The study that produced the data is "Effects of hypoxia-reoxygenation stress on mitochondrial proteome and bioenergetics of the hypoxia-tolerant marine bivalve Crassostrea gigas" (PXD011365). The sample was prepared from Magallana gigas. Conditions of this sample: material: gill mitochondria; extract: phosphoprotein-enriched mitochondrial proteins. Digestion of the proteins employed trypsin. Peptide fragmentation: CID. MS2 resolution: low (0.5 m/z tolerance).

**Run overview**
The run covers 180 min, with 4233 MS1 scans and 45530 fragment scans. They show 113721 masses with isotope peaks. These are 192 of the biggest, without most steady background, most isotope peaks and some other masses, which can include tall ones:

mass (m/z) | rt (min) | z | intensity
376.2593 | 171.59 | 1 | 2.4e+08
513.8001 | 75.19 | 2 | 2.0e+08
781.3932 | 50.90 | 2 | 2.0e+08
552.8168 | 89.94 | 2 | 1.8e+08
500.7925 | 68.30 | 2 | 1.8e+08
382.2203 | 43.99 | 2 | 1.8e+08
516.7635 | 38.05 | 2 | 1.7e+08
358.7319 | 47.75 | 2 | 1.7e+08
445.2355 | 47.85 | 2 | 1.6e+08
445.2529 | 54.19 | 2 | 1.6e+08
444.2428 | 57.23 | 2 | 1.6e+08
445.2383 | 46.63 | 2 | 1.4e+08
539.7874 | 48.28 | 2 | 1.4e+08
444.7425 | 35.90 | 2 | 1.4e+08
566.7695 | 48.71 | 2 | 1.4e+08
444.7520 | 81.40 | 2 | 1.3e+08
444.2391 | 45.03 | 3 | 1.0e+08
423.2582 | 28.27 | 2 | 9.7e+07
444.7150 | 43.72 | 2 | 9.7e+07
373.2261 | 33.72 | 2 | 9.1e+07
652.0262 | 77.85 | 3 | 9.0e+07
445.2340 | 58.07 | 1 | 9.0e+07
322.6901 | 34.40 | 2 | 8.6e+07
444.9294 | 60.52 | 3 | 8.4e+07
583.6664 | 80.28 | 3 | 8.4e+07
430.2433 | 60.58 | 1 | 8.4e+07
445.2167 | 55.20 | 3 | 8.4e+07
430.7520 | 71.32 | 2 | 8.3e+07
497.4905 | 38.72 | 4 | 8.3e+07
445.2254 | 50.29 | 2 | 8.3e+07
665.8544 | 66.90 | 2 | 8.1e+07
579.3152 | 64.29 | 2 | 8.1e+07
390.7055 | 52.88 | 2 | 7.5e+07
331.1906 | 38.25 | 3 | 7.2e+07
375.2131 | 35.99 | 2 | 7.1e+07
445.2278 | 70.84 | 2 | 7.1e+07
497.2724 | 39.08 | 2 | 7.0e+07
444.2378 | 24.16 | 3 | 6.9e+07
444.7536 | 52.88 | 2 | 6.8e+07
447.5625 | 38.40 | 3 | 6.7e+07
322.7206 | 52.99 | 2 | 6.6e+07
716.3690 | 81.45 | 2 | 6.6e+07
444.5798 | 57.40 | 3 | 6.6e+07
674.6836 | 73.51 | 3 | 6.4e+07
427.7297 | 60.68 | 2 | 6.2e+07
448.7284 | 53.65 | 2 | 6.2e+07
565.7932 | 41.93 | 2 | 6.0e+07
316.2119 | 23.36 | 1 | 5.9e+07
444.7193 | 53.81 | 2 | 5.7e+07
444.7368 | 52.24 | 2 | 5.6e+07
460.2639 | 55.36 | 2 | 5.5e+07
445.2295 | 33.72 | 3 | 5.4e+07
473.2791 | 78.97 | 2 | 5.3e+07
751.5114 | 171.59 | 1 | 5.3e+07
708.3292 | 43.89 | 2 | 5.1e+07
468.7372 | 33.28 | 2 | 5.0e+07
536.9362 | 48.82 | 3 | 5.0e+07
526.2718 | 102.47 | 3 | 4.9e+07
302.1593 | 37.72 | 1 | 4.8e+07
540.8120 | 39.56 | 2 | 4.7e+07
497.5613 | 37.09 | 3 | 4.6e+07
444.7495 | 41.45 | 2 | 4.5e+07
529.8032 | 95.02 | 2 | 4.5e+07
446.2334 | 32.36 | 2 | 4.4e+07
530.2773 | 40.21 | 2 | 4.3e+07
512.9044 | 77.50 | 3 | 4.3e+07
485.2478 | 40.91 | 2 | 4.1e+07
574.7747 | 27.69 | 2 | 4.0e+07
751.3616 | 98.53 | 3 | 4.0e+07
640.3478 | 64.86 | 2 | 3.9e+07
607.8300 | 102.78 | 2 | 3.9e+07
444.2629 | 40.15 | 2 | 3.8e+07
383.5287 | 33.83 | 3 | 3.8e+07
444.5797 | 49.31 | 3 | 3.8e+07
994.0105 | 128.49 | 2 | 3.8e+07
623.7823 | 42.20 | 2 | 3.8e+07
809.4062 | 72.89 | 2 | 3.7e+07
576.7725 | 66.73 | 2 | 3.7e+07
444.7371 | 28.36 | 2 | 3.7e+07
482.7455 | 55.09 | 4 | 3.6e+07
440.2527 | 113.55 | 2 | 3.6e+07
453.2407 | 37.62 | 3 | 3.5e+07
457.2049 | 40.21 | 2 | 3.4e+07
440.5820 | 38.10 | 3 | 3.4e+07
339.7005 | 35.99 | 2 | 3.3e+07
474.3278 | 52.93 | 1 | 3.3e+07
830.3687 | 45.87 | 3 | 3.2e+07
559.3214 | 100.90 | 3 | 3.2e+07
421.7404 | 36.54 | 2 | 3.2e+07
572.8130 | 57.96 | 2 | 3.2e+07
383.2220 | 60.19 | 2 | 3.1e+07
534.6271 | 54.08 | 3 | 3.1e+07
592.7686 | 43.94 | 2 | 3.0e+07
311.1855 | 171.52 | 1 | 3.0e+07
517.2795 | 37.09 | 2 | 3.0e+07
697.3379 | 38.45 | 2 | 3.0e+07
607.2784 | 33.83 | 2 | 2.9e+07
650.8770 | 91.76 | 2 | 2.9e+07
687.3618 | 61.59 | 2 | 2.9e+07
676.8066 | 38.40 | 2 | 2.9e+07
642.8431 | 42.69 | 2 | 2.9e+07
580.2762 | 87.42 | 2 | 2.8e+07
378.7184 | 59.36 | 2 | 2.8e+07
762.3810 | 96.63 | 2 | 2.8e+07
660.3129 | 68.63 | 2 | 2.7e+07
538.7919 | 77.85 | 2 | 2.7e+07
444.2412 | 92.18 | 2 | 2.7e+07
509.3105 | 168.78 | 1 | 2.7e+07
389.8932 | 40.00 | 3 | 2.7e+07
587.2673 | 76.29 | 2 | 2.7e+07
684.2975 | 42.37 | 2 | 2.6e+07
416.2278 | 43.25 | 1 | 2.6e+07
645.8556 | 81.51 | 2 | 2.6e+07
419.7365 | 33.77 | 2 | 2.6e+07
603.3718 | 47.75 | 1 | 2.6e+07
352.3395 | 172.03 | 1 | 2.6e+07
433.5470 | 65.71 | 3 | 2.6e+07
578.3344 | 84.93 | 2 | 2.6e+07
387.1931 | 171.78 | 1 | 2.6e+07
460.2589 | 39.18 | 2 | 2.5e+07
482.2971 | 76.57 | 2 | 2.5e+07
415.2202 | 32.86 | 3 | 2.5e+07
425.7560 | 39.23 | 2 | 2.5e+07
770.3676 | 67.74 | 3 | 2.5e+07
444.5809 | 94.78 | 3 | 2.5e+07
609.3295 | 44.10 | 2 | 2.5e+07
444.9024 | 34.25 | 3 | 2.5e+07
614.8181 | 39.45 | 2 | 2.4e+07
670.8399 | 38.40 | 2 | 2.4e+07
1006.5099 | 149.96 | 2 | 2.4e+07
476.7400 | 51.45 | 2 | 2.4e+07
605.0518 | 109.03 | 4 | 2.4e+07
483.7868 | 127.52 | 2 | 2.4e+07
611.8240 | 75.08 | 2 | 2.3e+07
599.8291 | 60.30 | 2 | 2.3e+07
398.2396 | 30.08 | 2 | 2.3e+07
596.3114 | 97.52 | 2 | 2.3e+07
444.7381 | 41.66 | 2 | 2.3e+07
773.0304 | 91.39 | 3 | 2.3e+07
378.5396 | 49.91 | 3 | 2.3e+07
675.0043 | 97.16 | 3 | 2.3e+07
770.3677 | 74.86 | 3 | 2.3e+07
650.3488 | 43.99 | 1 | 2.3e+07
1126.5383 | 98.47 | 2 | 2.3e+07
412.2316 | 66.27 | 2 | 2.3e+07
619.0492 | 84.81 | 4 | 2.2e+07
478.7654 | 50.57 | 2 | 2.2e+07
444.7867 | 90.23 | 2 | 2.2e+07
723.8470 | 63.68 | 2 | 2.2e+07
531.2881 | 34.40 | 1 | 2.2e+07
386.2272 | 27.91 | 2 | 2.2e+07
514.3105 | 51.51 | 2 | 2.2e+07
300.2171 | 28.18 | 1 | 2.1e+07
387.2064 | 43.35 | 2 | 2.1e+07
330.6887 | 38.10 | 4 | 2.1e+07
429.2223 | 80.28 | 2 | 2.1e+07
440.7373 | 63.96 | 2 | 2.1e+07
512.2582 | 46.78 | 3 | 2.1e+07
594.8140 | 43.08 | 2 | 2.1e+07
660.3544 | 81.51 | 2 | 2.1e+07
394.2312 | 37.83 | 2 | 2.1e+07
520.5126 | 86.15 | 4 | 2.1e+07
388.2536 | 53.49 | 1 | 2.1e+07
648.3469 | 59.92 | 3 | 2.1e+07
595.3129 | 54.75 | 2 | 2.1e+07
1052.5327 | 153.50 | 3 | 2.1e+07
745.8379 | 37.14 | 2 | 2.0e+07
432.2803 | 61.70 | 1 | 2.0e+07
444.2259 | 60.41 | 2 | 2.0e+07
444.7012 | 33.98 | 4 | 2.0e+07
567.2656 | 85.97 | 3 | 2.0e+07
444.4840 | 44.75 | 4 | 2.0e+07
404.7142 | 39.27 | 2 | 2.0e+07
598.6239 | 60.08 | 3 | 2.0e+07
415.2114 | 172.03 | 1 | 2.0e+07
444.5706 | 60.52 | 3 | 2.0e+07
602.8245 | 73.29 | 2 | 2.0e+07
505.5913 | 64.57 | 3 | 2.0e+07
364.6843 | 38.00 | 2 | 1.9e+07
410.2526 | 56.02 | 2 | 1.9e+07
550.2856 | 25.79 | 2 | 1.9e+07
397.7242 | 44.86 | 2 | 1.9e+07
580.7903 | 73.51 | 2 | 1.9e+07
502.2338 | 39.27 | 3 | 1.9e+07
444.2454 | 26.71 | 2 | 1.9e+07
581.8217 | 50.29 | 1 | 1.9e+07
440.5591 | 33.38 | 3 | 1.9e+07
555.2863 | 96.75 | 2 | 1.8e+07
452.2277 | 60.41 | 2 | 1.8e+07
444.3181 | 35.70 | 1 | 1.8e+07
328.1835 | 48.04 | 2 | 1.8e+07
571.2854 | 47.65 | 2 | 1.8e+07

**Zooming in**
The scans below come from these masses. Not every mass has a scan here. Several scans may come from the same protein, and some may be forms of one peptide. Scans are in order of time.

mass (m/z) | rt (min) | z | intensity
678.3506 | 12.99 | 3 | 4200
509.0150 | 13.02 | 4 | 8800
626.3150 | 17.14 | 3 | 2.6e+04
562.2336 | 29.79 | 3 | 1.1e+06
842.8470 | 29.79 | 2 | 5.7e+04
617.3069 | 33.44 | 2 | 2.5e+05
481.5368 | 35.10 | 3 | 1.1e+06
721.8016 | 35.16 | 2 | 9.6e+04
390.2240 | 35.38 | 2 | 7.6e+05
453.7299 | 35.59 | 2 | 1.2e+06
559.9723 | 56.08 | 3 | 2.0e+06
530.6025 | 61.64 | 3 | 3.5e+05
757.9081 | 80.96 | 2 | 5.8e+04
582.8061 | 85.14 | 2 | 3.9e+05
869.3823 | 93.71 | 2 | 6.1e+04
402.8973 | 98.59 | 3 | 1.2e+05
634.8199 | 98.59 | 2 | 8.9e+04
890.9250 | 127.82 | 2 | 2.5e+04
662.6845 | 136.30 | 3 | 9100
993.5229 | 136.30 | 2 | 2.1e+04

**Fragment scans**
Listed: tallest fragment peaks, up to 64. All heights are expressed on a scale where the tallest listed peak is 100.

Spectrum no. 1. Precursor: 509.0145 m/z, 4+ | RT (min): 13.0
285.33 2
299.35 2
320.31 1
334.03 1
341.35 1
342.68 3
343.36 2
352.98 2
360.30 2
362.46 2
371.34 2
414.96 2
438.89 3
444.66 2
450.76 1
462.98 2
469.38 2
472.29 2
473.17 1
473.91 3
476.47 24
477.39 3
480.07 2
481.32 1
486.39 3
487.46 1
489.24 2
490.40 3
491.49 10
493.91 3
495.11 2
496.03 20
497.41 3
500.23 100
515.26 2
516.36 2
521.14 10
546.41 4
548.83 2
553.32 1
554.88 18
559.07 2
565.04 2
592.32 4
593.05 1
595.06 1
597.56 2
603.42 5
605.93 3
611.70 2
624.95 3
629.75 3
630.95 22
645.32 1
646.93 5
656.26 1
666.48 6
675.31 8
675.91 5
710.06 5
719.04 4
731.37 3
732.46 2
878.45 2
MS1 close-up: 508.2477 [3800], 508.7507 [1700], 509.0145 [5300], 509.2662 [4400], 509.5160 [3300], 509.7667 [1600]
Peptide: KLVQQSGSNSQGDSLSNKR (0.99)
Peak assignments:
  469.38 b4
  546.41 y10^2
  603.42 y11^2
  646.93 y12^2
  675.31 y13^2
  719.04 y14^2

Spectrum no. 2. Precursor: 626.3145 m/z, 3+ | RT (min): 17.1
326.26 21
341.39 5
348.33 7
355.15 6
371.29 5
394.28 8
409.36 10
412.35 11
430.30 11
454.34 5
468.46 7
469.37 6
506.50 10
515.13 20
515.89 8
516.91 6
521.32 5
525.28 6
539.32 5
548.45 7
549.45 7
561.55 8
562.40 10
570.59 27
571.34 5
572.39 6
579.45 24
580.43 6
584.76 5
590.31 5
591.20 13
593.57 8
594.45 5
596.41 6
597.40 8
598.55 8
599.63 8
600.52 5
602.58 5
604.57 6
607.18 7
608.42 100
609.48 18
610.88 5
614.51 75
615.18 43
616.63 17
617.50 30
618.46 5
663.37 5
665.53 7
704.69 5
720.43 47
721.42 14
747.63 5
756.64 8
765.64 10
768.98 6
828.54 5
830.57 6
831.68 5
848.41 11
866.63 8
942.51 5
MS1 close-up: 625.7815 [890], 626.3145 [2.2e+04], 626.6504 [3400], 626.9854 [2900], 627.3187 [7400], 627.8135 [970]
Peptide: KLVQQSGSNSQGDSLSNK (0.99)
Peak assignments:
  341.39 b3
  348.33 y3
  468.46 y9^2
  506.50 b10-18^2
  515.13 b10^2
  525.28 y10^2
  548.45 y5
  570.59 b11-18^2
  579.45 b11^2 or b5-18
  597.40 b5 or y12^2
  663.37 y6
  665.53 b13^2
  720.43 y7
  721.42 y7 13C
  756.64 b15-18^2
  765.64 b15^2
  768.98 y15^2
  828.54 b8
  848.41 y8
  942.51 b9

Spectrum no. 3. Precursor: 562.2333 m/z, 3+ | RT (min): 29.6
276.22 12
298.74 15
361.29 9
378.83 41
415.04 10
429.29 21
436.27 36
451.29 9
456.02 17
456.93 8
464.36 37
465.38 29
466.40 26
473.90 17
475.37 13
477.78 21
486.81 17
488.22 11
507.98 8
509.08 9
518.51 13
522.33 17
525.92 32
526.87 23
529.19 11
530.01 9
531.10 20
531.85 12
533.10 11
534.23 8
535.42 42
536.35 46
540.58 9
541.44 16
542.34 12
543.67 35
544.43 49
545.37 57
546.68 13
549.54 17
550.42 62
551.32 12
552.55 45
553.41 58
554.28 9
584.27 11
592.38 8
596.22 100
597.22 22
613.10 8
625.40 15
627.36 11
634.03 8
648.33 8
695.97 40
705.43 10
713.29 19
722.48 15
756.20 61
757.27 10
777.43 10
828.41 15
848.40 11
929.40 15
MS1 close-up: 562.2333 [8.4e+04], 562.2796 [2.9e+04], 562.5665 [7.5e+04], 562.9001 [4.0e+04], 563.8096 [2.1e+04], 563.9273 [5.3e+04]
Peptide: IYHAVEDTC(+57.02)C(+57.02)C(+57.02)TR (0.99)
Peak assignments:
  276.22 y2
  378.83 y5^2
  429.29 y6^2
  436.27 y3
  486.81 y7^2
  536.35 b9-18^2
  545.37 b9^2
  584.27 b5
  596.22 y4
  597.22 y4 13C
  625.40 b10^2
  713.29 b6
  756.20 y5
  757.27 y5 13C
  828.41 b7
  929.40 b8

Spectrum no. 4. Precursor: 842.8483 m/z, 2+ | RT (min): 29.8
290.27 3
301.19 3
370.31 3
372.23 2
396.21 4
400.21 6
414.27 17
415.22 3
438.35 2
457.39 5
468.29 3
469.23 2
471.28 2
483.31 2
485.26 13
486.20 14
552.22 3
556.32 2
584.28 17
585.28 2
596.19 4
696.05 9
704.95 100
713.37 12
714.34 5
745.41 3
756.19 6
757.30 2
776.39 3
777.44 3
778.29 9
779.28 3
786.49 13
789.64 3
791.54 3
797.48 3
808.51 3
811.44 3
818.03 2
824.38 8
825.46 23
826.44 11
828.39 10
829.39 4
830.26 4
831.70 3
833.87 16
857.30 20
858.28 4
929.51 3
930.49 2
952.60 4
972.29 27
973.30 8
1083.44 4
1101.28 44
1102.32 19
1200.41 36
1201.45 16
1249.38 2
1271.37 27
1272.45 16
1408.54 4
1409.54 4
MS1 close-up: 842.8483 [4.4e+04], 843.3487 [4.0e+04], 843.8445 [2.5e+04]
Same neutral mass as scan 3, in a different charge state and at about the same time. The peaks in common include scan 3's b5, b6, b7, b8, y4 and y5.
Peptide: IYHAVEDTC(+57.02)C(+57.02)C(+57.02)TR (0.99)
Peak assignments:
  396.21 b3-18
  414.27 b3
  415.22 b3 13C
  485.26 b4
  556.32 a5
  584.28 b5
  585.28 b5 13C
  596.19 y4
  704.95 y11^2
  713.37 b6
  714.34 b6 13C
  756.19 y5
  757.30 y5 13C
  786.49 y12^2
  828.39 b7
  829.39 b7 13C
  833.87 precursor-18^2
  857.30 y6
  858.28 y6 13C
  929.51 b8
  930.49 b8 13C
  972.29 y7
  973.30 y7 13C
  1083.44 y8-18
  1101.28 y8
  1102.32 y8 13C
  1200.41 y9
  1201.45 y9 13C
  1249.38 b10
  1271.37 y10
  1272.45 y10 13C
  1408.54 y11
  1409.54 b11

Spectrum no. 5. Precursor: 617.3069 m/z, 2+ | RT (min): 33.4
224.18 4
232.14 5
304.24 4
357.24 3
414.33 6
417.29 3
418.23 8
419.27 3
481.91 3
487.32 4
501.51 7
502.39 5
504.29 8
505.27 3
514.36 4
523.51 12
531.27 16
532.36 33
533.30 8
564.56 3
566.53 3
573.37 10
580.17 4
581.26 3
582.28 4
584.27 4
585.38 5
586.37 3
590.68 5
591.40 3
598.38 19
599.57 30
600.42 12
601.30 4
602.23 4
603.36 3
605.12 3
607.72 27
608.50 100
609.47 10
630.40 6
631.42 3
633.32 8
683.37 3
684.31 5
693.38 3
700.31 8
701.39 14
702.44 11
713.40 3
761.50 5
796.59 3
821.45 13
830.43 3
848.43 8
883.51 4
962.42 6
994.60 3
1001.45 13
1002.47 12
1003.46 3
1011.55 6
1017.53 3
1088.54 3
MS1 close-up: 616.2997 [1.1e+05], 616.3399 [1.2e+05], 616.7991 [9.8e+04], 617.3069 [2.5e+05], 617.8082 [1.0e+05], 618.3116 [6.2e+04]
Peptide: GLTNSQESIER (0.99)
Peak assignments:
  304.24 y2
  417.29 y3
  487.32 y4-17
  504.29 y4
  505.27 y4 13C
  523.51 y9-18^2
  532.36 y9^2
  573.37 a6
  584.27 b6-17
  608.50 precursor-18^2
  633.32 y5
  713.40 b7-17
  761.50 y6
  830.43 y7-18
  848.43 y7
  962.42 y8

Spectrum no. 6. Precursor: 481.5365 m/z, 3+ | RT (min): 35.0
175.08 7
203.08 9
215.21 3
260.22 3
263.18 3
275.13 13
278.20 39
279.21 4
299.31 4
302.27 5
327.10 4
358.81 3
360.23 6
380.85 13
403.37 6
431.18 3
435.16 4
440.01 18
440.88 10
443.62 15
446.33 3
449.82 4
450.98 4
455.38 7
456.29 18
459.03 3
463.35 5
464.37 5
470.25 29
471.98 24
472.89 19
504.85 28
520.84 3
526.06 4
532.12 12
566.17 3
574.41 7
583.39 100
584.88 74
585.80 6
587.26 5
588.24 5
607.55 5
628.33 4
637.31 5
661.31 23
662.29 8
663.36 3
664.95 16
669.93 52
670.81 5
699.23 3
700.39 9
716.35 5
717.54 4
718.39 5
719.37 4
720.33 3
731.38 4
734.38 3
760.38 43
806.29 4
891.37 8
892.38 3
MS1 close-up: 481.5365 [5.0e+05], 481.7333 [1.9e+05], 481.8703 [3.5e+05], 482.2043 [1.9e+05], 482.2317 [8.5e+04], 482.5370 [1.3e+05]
Peptide: NC(+57.02)C(+57.02)GASRPFDMK (0.99)
Peak assignments:
  275.13 b2
  278.20 y2
  435.16 b3
  504.85 y9^2
  583.39 b10^2
  584.88 y10^2
  637.31 y5
  664.95 y11^2
  806.29 b7

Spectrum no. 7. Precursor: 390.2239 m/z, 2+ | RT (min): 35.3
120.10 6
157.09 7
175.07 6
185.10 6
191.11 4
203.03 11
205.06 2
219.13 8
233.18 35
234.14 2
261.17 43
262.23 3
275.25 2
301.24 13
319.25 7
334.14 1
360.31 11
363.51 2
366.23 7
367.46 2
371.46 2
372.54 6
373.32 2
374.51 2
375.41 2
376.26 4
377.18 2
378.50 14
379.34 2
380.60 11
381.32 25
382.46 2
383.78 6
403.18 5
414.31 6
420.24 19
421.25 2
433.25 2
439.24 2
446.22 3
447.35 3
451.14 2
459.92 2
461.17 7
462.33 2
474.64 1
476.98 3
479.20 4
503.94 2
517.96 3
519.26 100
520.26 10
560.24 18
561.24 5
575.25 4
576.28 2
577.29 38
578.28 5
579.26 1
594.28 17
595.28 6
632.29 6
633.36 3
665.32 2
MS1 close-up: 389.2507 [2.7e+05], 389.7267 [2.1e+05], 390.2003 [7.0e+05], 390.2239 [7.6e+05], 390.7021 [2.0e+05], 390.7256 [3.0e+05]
Peptide: FLVTGSR (0.95)
Peak assignments:
  157.09 y1-18
  175.07 y1
  233.18 a2
  261.17 b2
  301.24 y3-18
  319.25 y3
  360.31 b3
  381.32 precursor-18^2
  403.18 y4-17
  420.24 y4
  421.25 y4 13C
  461.17 b4
  462.33 b4 13C
  519.26 y5
  520.26 y5 13C
  632.29 y6
  633.36 y6 13C

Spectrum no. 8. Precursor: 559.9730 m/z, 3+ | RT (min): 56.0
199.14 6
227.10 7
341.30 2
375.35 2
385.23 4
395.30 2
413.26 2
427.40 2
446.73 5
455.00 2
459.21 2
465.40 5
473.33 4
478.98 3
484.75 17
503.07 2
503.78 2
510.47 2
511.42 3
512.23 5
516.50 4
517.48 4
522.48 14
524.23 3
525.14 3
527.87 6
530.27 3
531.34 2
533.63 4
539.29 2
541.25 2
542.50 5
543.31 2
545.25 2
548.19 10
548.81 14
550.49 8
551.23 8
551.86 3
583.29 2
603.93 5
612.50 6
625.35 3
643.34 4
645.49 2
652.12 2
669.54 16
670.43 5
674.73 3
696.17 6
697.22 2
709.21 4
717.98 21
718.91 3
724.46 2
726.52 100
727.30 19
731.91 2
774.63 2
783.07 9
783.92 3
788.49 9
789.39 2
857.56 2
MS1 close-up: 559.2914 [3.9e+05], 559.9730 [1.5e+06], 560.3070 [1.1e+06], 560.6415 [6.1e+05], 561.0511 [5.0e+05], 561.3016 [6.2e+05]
Peptide: ILNNQNQEVIHLSR (0.99)
Peak assignments:
  199.14 a2
  227.10 b2
  375.35 y3
  484.75 y12^3
  512.23 y4
  522.48 y13^3
  548.19 y9^2
  612.50 y10^2
  625.35 y5
  669.54 y11^2
  726.52 y12^2
  783.07 y13^2

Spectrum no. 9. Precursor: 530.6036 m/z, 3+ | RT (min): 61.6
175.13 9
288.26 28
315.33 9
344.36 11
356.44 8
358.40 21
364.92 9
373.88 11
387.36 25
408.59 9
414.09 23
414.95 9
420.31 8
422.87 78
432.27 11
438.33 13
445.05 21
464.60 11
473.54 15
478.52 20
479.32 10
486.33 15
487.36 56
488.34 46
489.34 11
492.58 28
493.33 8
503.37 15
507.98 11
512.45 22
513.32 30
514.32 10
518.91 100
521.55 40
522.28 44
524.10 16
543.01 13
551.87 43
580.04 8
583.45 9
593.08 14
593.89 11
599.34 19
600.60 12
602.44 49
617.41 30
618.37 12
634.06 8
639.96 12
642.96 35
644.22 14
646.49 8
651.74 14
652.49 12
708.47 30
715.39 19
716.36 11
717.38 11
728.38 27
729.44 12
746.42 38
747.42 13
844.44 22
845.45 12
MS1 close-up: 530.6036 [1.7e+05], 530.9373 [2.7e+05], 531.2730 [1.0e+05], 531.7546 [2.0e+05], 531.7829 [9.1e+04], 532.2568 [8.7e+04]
Peptide: MRIENAEEETVLR (0.99)
Peak assignments:
  175.13 y1
  288.26 y2
  358.40 b6^2
  373.88 y6^2
  387.36 y3
  422.87 b7^2
  438.33 y7^2
  487.36 b8^2
  488.34 y4
  489.34 y4 13C
  513.32 b4-17
  514.32 b4-17 13C
  551.87 b9^2
  599.34 y5-18
  602.44 b10^2
  617.41 y5
  618.37 y5 13C
  642.96 b11-18^2 or y11-18^2
  651.74 y11^2 or b11^2
  708.47 b12^2
  715.39 b6
  716.36 b6 13C
  746.42 y6
  747.42 y6 13C
  844.44 b7
  845.45 b7 13C

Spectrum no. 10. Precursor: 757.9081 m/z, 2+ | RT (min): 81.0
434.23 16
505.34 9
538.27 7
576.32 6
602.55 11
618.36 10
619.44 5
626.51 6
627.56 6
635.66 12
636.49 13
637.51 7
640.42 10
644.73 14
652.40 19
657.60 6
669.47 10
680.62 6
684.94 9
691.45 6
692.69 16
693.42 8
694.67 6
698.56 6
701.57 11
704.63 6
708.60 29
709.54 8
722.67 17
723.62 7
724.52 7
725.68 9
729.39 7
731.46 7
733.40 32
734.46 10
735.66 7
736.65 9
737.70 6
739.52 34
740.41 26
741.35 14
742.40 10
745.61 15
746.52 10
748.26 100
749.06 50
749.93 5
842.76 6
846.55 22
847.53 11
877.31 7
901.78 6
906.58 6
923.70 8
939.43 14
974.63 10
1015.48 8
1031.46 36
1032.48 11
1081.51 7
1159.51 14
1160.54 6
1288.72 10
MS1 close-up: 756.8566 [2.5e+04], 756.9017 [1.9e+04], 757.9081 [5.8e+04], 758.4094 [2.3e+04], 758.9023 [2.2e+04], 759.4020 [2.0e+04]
Peptide: LLEQGQIDLASAEK (0.99)
Peak assignments:
  434.23 y4
  505.34 y5
  618.36 y6
  652.40 b6-17
  669.47 b6
  701.57 y13^2
  733.40 y7
  734.46 y7 13C
  846.55 y8
  847.53 y8 13C
  974.63 y9
  1031.46 y10
  1032.48 y10 13C
  1081.51 b10
  1159.51 y11
  1160.54 y11 13C
  1288.72 y12

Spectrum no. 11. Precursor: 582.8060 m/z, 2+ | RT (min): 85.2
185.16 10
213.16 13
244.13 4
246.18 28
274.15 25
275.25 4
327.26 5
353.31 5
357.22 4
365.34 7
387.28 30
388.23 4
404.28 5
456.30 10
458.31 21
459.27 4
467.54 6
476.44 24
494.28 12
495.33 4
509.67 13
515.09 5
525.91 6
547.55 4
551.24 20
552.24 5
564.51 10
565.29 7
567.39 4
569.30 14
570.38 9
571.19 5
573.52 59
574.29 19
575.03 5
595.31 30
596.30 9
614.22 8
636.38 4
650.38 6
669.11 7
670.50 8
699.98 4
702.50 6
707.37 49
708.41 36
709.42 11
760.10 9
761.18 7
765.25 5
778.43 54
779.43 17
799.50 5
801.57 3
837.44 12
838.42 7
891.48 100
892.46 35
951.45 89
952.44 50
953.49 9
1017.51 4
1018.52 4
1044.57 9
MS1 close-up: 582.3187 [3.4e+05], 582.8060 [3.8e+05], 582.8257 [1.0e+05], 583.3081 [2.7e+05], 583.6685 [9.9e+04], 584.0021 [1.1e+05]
Peptide: C(+71.04)VLAGVFGAEK (0.85)
Peak assignments:
  246.18 a2
  274.15 b2
  387.28 b3
  388.23 b3 13C
  404.28 y4
  458.31 b4
  459.27 b4 13C
  551.24 y5
  552.24 y5 13C
  573.52 precursor-18^2
  614.22 b6
  650.38 y6
  707.37 y7
  778.43 y8
  779.43 y8 13C
  891.48 y9
  892.46 y9 13C
  1018.52 b10

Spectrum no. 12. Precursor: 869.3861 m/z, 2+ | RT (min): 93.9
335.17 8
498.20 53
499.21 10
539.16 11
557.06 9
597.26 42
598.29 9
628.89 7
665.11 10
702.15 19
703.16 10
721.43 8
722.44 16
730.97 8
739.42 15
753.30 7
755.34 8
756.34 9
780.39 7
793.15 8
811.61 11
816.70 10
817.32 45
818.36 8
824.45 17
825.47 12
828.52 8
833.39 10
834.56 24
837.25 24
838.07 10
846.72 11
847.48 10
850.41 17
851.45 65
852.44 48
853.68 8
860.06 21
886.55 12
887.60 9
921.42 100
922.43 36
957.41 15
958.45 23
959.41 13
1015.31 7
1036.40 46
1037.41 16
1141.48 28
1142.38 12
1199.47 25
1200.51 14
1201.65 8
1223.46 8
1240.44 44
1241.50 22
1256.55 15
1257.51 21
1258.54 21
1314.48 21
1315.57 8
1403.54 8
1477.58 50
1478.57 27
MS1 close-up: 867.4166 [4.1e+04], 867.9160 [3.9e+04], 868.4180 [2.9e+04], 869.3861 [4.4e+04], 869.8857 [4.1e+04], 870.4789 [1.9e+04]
Peptide: LM(+15.99)YDYDPNLVYC(+57.02)R (0.99)
Peak assignments:
  335.17 y2
  498.20 y3
  499.21 y3 13C
  539.16 b4
  597.26 y4
  598.29 y4 13C
  702.15 b5
  703.16 b5 13C
  739.42 y11^2
  817.32 b6
  818.36 b6 13C
  824.45 y6
  921.42 y7
  922.43 y7 13C
  1036.40 y8
  1037.41 y8 13C
  1141.48 b9
  1142.38 b9 13C
  1199.47 y9
  1200.51 y9 13C
  1223.46 b10-17
  1240.44 b10
  1241.50 b10 13C
  1314.48 y10
  1315.57 y10 13C
  1403.54 b11
  1477.58 y11
  1478.57 y11 13C

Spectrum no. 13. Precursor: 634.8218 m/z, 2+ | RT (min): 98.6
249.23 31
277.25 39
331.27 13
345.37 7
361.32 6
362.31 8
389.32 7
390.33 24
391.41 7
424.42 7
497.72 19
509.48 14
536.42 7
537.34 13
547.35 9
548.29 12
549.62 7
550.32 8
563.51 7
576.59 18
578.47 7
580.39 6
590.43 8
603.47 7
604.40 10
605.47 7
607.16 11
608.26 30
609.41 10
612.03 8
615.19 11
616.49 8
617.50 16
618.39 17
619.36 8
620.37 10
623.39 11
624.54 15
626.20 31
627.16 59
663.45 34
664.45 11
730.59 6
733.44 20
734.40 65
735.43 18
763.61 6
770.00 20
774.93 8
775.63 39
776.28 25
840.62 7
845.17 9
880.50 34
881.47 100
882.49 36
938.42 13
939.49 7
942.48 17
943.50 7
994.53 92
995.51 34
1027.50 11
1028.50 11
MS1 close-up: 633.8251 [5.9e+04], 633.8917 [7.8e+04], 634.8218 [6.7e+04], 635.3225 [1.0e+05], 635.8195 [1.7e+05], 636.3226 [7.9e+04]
Peptide: IGAFFEC(+57.02)LPSK (0.90)
Peak assignments:
  331.27 y3
  361.32 a4
  389.32 b4
  536.42 b5
  578.47 y10^2
  604.40 y5
  626.20 precursor-18^2
  733.44 y6
  880.50 y7
  938.42 b8
  939.49 b8 13C
  1027.50 y8

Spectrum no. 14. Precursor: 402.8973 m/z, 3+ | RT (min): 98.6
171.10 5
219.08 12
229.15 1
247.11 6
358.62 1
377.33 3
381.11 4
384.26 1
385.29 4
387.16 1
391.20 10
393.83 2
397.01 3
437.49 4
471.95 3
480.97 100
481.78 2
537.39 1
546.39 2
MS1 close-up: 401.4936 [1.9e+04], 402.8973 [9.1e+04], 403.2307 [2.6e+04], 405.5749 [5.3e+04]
Peptide: DMSSIITALKK (0.90)
Peak assignments:
  219.08 a2
  247.11 b2
  397.01 precursor-18^3
  437.49 y8^2
  471.95 y9-18^2
  480.97 y9^2

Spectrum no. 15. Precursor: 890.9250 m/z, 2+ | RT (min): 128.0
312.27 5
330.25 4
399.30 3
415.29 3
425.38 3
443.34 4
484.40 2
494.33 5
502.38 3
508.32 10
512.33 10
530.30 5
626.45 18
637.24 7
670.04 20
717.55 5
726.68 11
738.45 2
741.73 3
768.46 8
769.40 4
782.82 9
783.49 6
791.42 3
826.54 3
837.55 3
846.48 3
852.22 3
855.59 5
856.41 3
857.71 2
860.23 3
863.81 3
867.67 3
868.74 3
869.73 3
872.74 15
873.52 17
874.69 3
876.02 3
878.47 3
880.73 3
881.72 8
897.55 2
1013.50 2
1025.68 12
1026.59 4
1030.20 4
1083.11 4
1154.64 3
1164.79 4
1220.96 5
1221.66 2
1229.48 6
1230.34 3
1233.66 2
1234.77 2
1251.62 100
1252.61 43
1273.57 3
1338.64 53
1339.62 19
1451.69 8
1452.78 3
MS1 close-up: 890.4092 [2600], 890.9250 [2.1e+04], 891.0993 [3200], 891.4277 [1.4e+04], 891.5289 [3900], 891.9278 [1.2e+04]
Peptide: ESILSPEQEMESFVR (0.99)
Peak assignments:
  312.27 b3-18
  330.25 b3
  415.29 a4
  425.38 b4-18
  443.34 b4
  502.38 a5
  508.32 y4
  512.33 b5-18
  530.30 b5
  626.45 y10^2
  637.24 y5
  670.04 y11^2
  726.68 y12^2
  738.45 b7-18
  768.46 y6
  769.40 y6 13C
  782.82 y13^2
  826.54 y14^2
  897.55 y7
  1013.50 b9
  1025.68 y8
  1026.59 y8 13C
  1154.64 y9
  1233.66 y10-18
  1251.62 y10
  1252.61 y10 13C
  1273.57 b11
  1338.64 y11
  1339.62 y11 13C
  1451.69 y12
  1452.78 y12 13C

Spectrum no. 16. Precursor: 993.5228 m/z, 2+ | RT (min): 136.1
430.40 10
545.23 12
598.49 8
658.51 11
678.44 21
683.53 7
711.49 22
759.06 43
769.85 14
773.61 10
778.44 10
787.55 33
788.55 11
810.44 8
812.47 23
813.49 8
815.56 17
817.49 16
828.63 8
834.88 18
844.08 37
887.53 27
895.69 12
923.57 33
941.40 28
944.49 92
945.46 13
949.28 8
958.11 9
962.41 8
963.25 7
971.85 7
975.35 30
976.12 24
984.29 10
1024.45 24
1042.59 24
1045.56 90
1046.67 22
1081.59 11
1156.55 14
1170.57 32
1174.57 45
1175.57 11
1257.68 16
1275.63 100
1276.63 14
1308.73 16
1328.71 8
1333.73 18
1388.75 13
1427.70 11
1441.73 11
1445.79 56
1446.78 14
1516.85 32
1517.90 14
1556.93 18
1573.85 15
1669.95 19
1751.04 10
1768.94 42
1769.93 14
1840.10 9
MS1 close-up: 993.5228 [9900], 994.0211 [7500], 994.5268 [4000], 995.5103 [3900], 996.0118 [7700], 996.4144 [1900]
Peptide: DAIIQGLTETGNDLDLVAK (0.99)
Peak assignments:
  430.40 y4
  545.23 y5
  598.49 b6
  658.51 y6
  683.53 a7
  711.49 b7
  773.61 y7
  778.44 y15-18^2
  787.55 y15^2
  812.47 b8
  813.49 b8 13C
  844.08 y16^2
  887.53 y8
  923.57 b9-18
  941.40 b9
  944.49 y9
  945.46 y9 13C
  1042.59 b10
  1045.56 y10
  1046.67 y10 13C
  1081.59 b11-18
  1156.55 y11-18
  1174.57 y11
  1175.57 y11 13C
  1257.68 y12-18
  1275.63 y12
  1276.63 y12 13C
  1328.71 b13
  1388.75 y13
  1427.70 y14-18
  1441.73 b14
  1445.79 y14
  1446.78 y14 13C
  1573.85 y15
  1669.95 b16
  1768.94 b17
  1769.93 b17 13C
  1840.10 b18

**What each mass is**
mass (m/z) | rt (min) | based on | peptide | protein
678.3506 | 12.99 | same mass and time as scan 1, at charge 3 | KLVQQSGSNSQGDSLSNKR | Testis-expressed sequence 2 protein (K1RZX4)
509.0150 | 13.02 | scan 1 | KLVQQSGSNSQGDSLSNKR | Testis-expressed sequence 2 protein (K1RZX4)
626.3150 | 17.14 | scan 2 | KLVQQSGSNSQGDSLSNK | Testis-expressed sequence 2 protein (K1RZX4)
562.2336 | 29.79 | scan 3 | IYHAVEDTC(+57.02)C(+57.02)C(+57.02)TR | Myosin motor domain-containing protein (A0A8W8J2Y8)
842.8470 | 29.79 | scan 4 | IYHAVEDTC(+57.02)C(+57.02)C(+57.02)TR | Myosin motor domain-containing protein (A0A8W8J2Y8)
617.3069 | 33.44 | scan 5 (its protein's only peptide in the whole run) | GLTNSQESIER | EGF-like domain-containing protein (A0A8W8KW15) (rests on one peptide)
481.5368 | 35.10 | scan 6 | NC(+57.02)C(+57.02)GASRPFDMK | a variant or close relative of Myosin motor domain-containing protein (A0A8W8J2Y8)
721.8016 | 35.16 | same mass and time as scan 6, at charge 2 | NC(+57.02)C(+57.02)GASRPFDMK | a variant or close relative of Myosin motor domain-containing protein (A0A8W8J2Y8)
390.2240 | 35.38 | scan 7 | FLVTGSR | Stress response protein nhaX (K1Q3W7)
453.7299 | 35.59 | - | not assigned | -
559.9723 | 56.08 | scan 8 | ILNNQNQEVIHLSR | Myosin motor domain-containing protein (A0A8W8J2Y8)
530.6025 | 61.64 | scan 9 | MRIENAEEETVLR | Myosin motor domain-containing protein (A0A8W8J2Y8)
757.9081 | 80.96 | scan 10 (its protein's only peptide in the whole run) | LLEQGQIDLASAEK | Oxysterol-binding protein (A0A8W8N4I2) (rests on one peptide)
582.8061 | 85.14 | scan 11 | C(+71.04)VLAGVFGAEK | Lysophosphatidic acid phosphatase type 6 (A0A8W8P0T4)
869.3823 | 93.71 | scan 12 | LM(+15.99)YDYDPNLVYC(+57.02)R | Lysophosphatidic acid phosphatase type 6 (A0A8W8P0T4)
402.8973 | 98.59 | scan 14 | DMSSIITALKK | W2 domain-containing protein (A0A8W8N441)
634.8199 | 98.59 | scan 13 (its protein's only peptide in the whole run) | IGAFFEC(+57.02)LPSK | Uncharacterized protein (A0A8W8KXS7) (rests on one peptide)
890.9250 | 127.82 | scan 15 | ESILSPEQEMESFVR | Testis-expressed sequence 2 protein (K1RZX4)
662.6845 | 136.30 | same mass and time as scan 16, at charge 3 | DAIIQGLTETGNDLDLVAK | W2 domain-containing protein (A0A8W8N441)
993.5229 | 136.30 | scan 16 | DAIIQGLTETGNDLDLVAK | W2 domain-containing protein (A0A8W8N441)

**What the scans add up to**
- Scans 1, 2 and 15: 3 peptides of Testis-expressed sequence 2 protein (CGI_10025607, K1RZX4, Magallana gigas). These scans cover residues 528-546 and 576-590 of its 901 residues.
- Scans 3, 4, 6, 8 and 9: 4 peptides of Myosin motor domain-containing protein (A0A8W8J2Y8, Magallana gigas) or of its close relatives.
- Scans 11 and 12: 2 peptides of Lysophosphatidic acid phosphatase type 6 (A0A8W8P0T4, Magallana gigas). These scans cover residues 157-169 and 182-192 of its 479 residues.
- Scans 14 and 16: 2 peptides of W2 domain-containing protein (A0A8W8N441, Magallana gigas). These scans cover residues 83-101 and 251-261 of its 469 residues.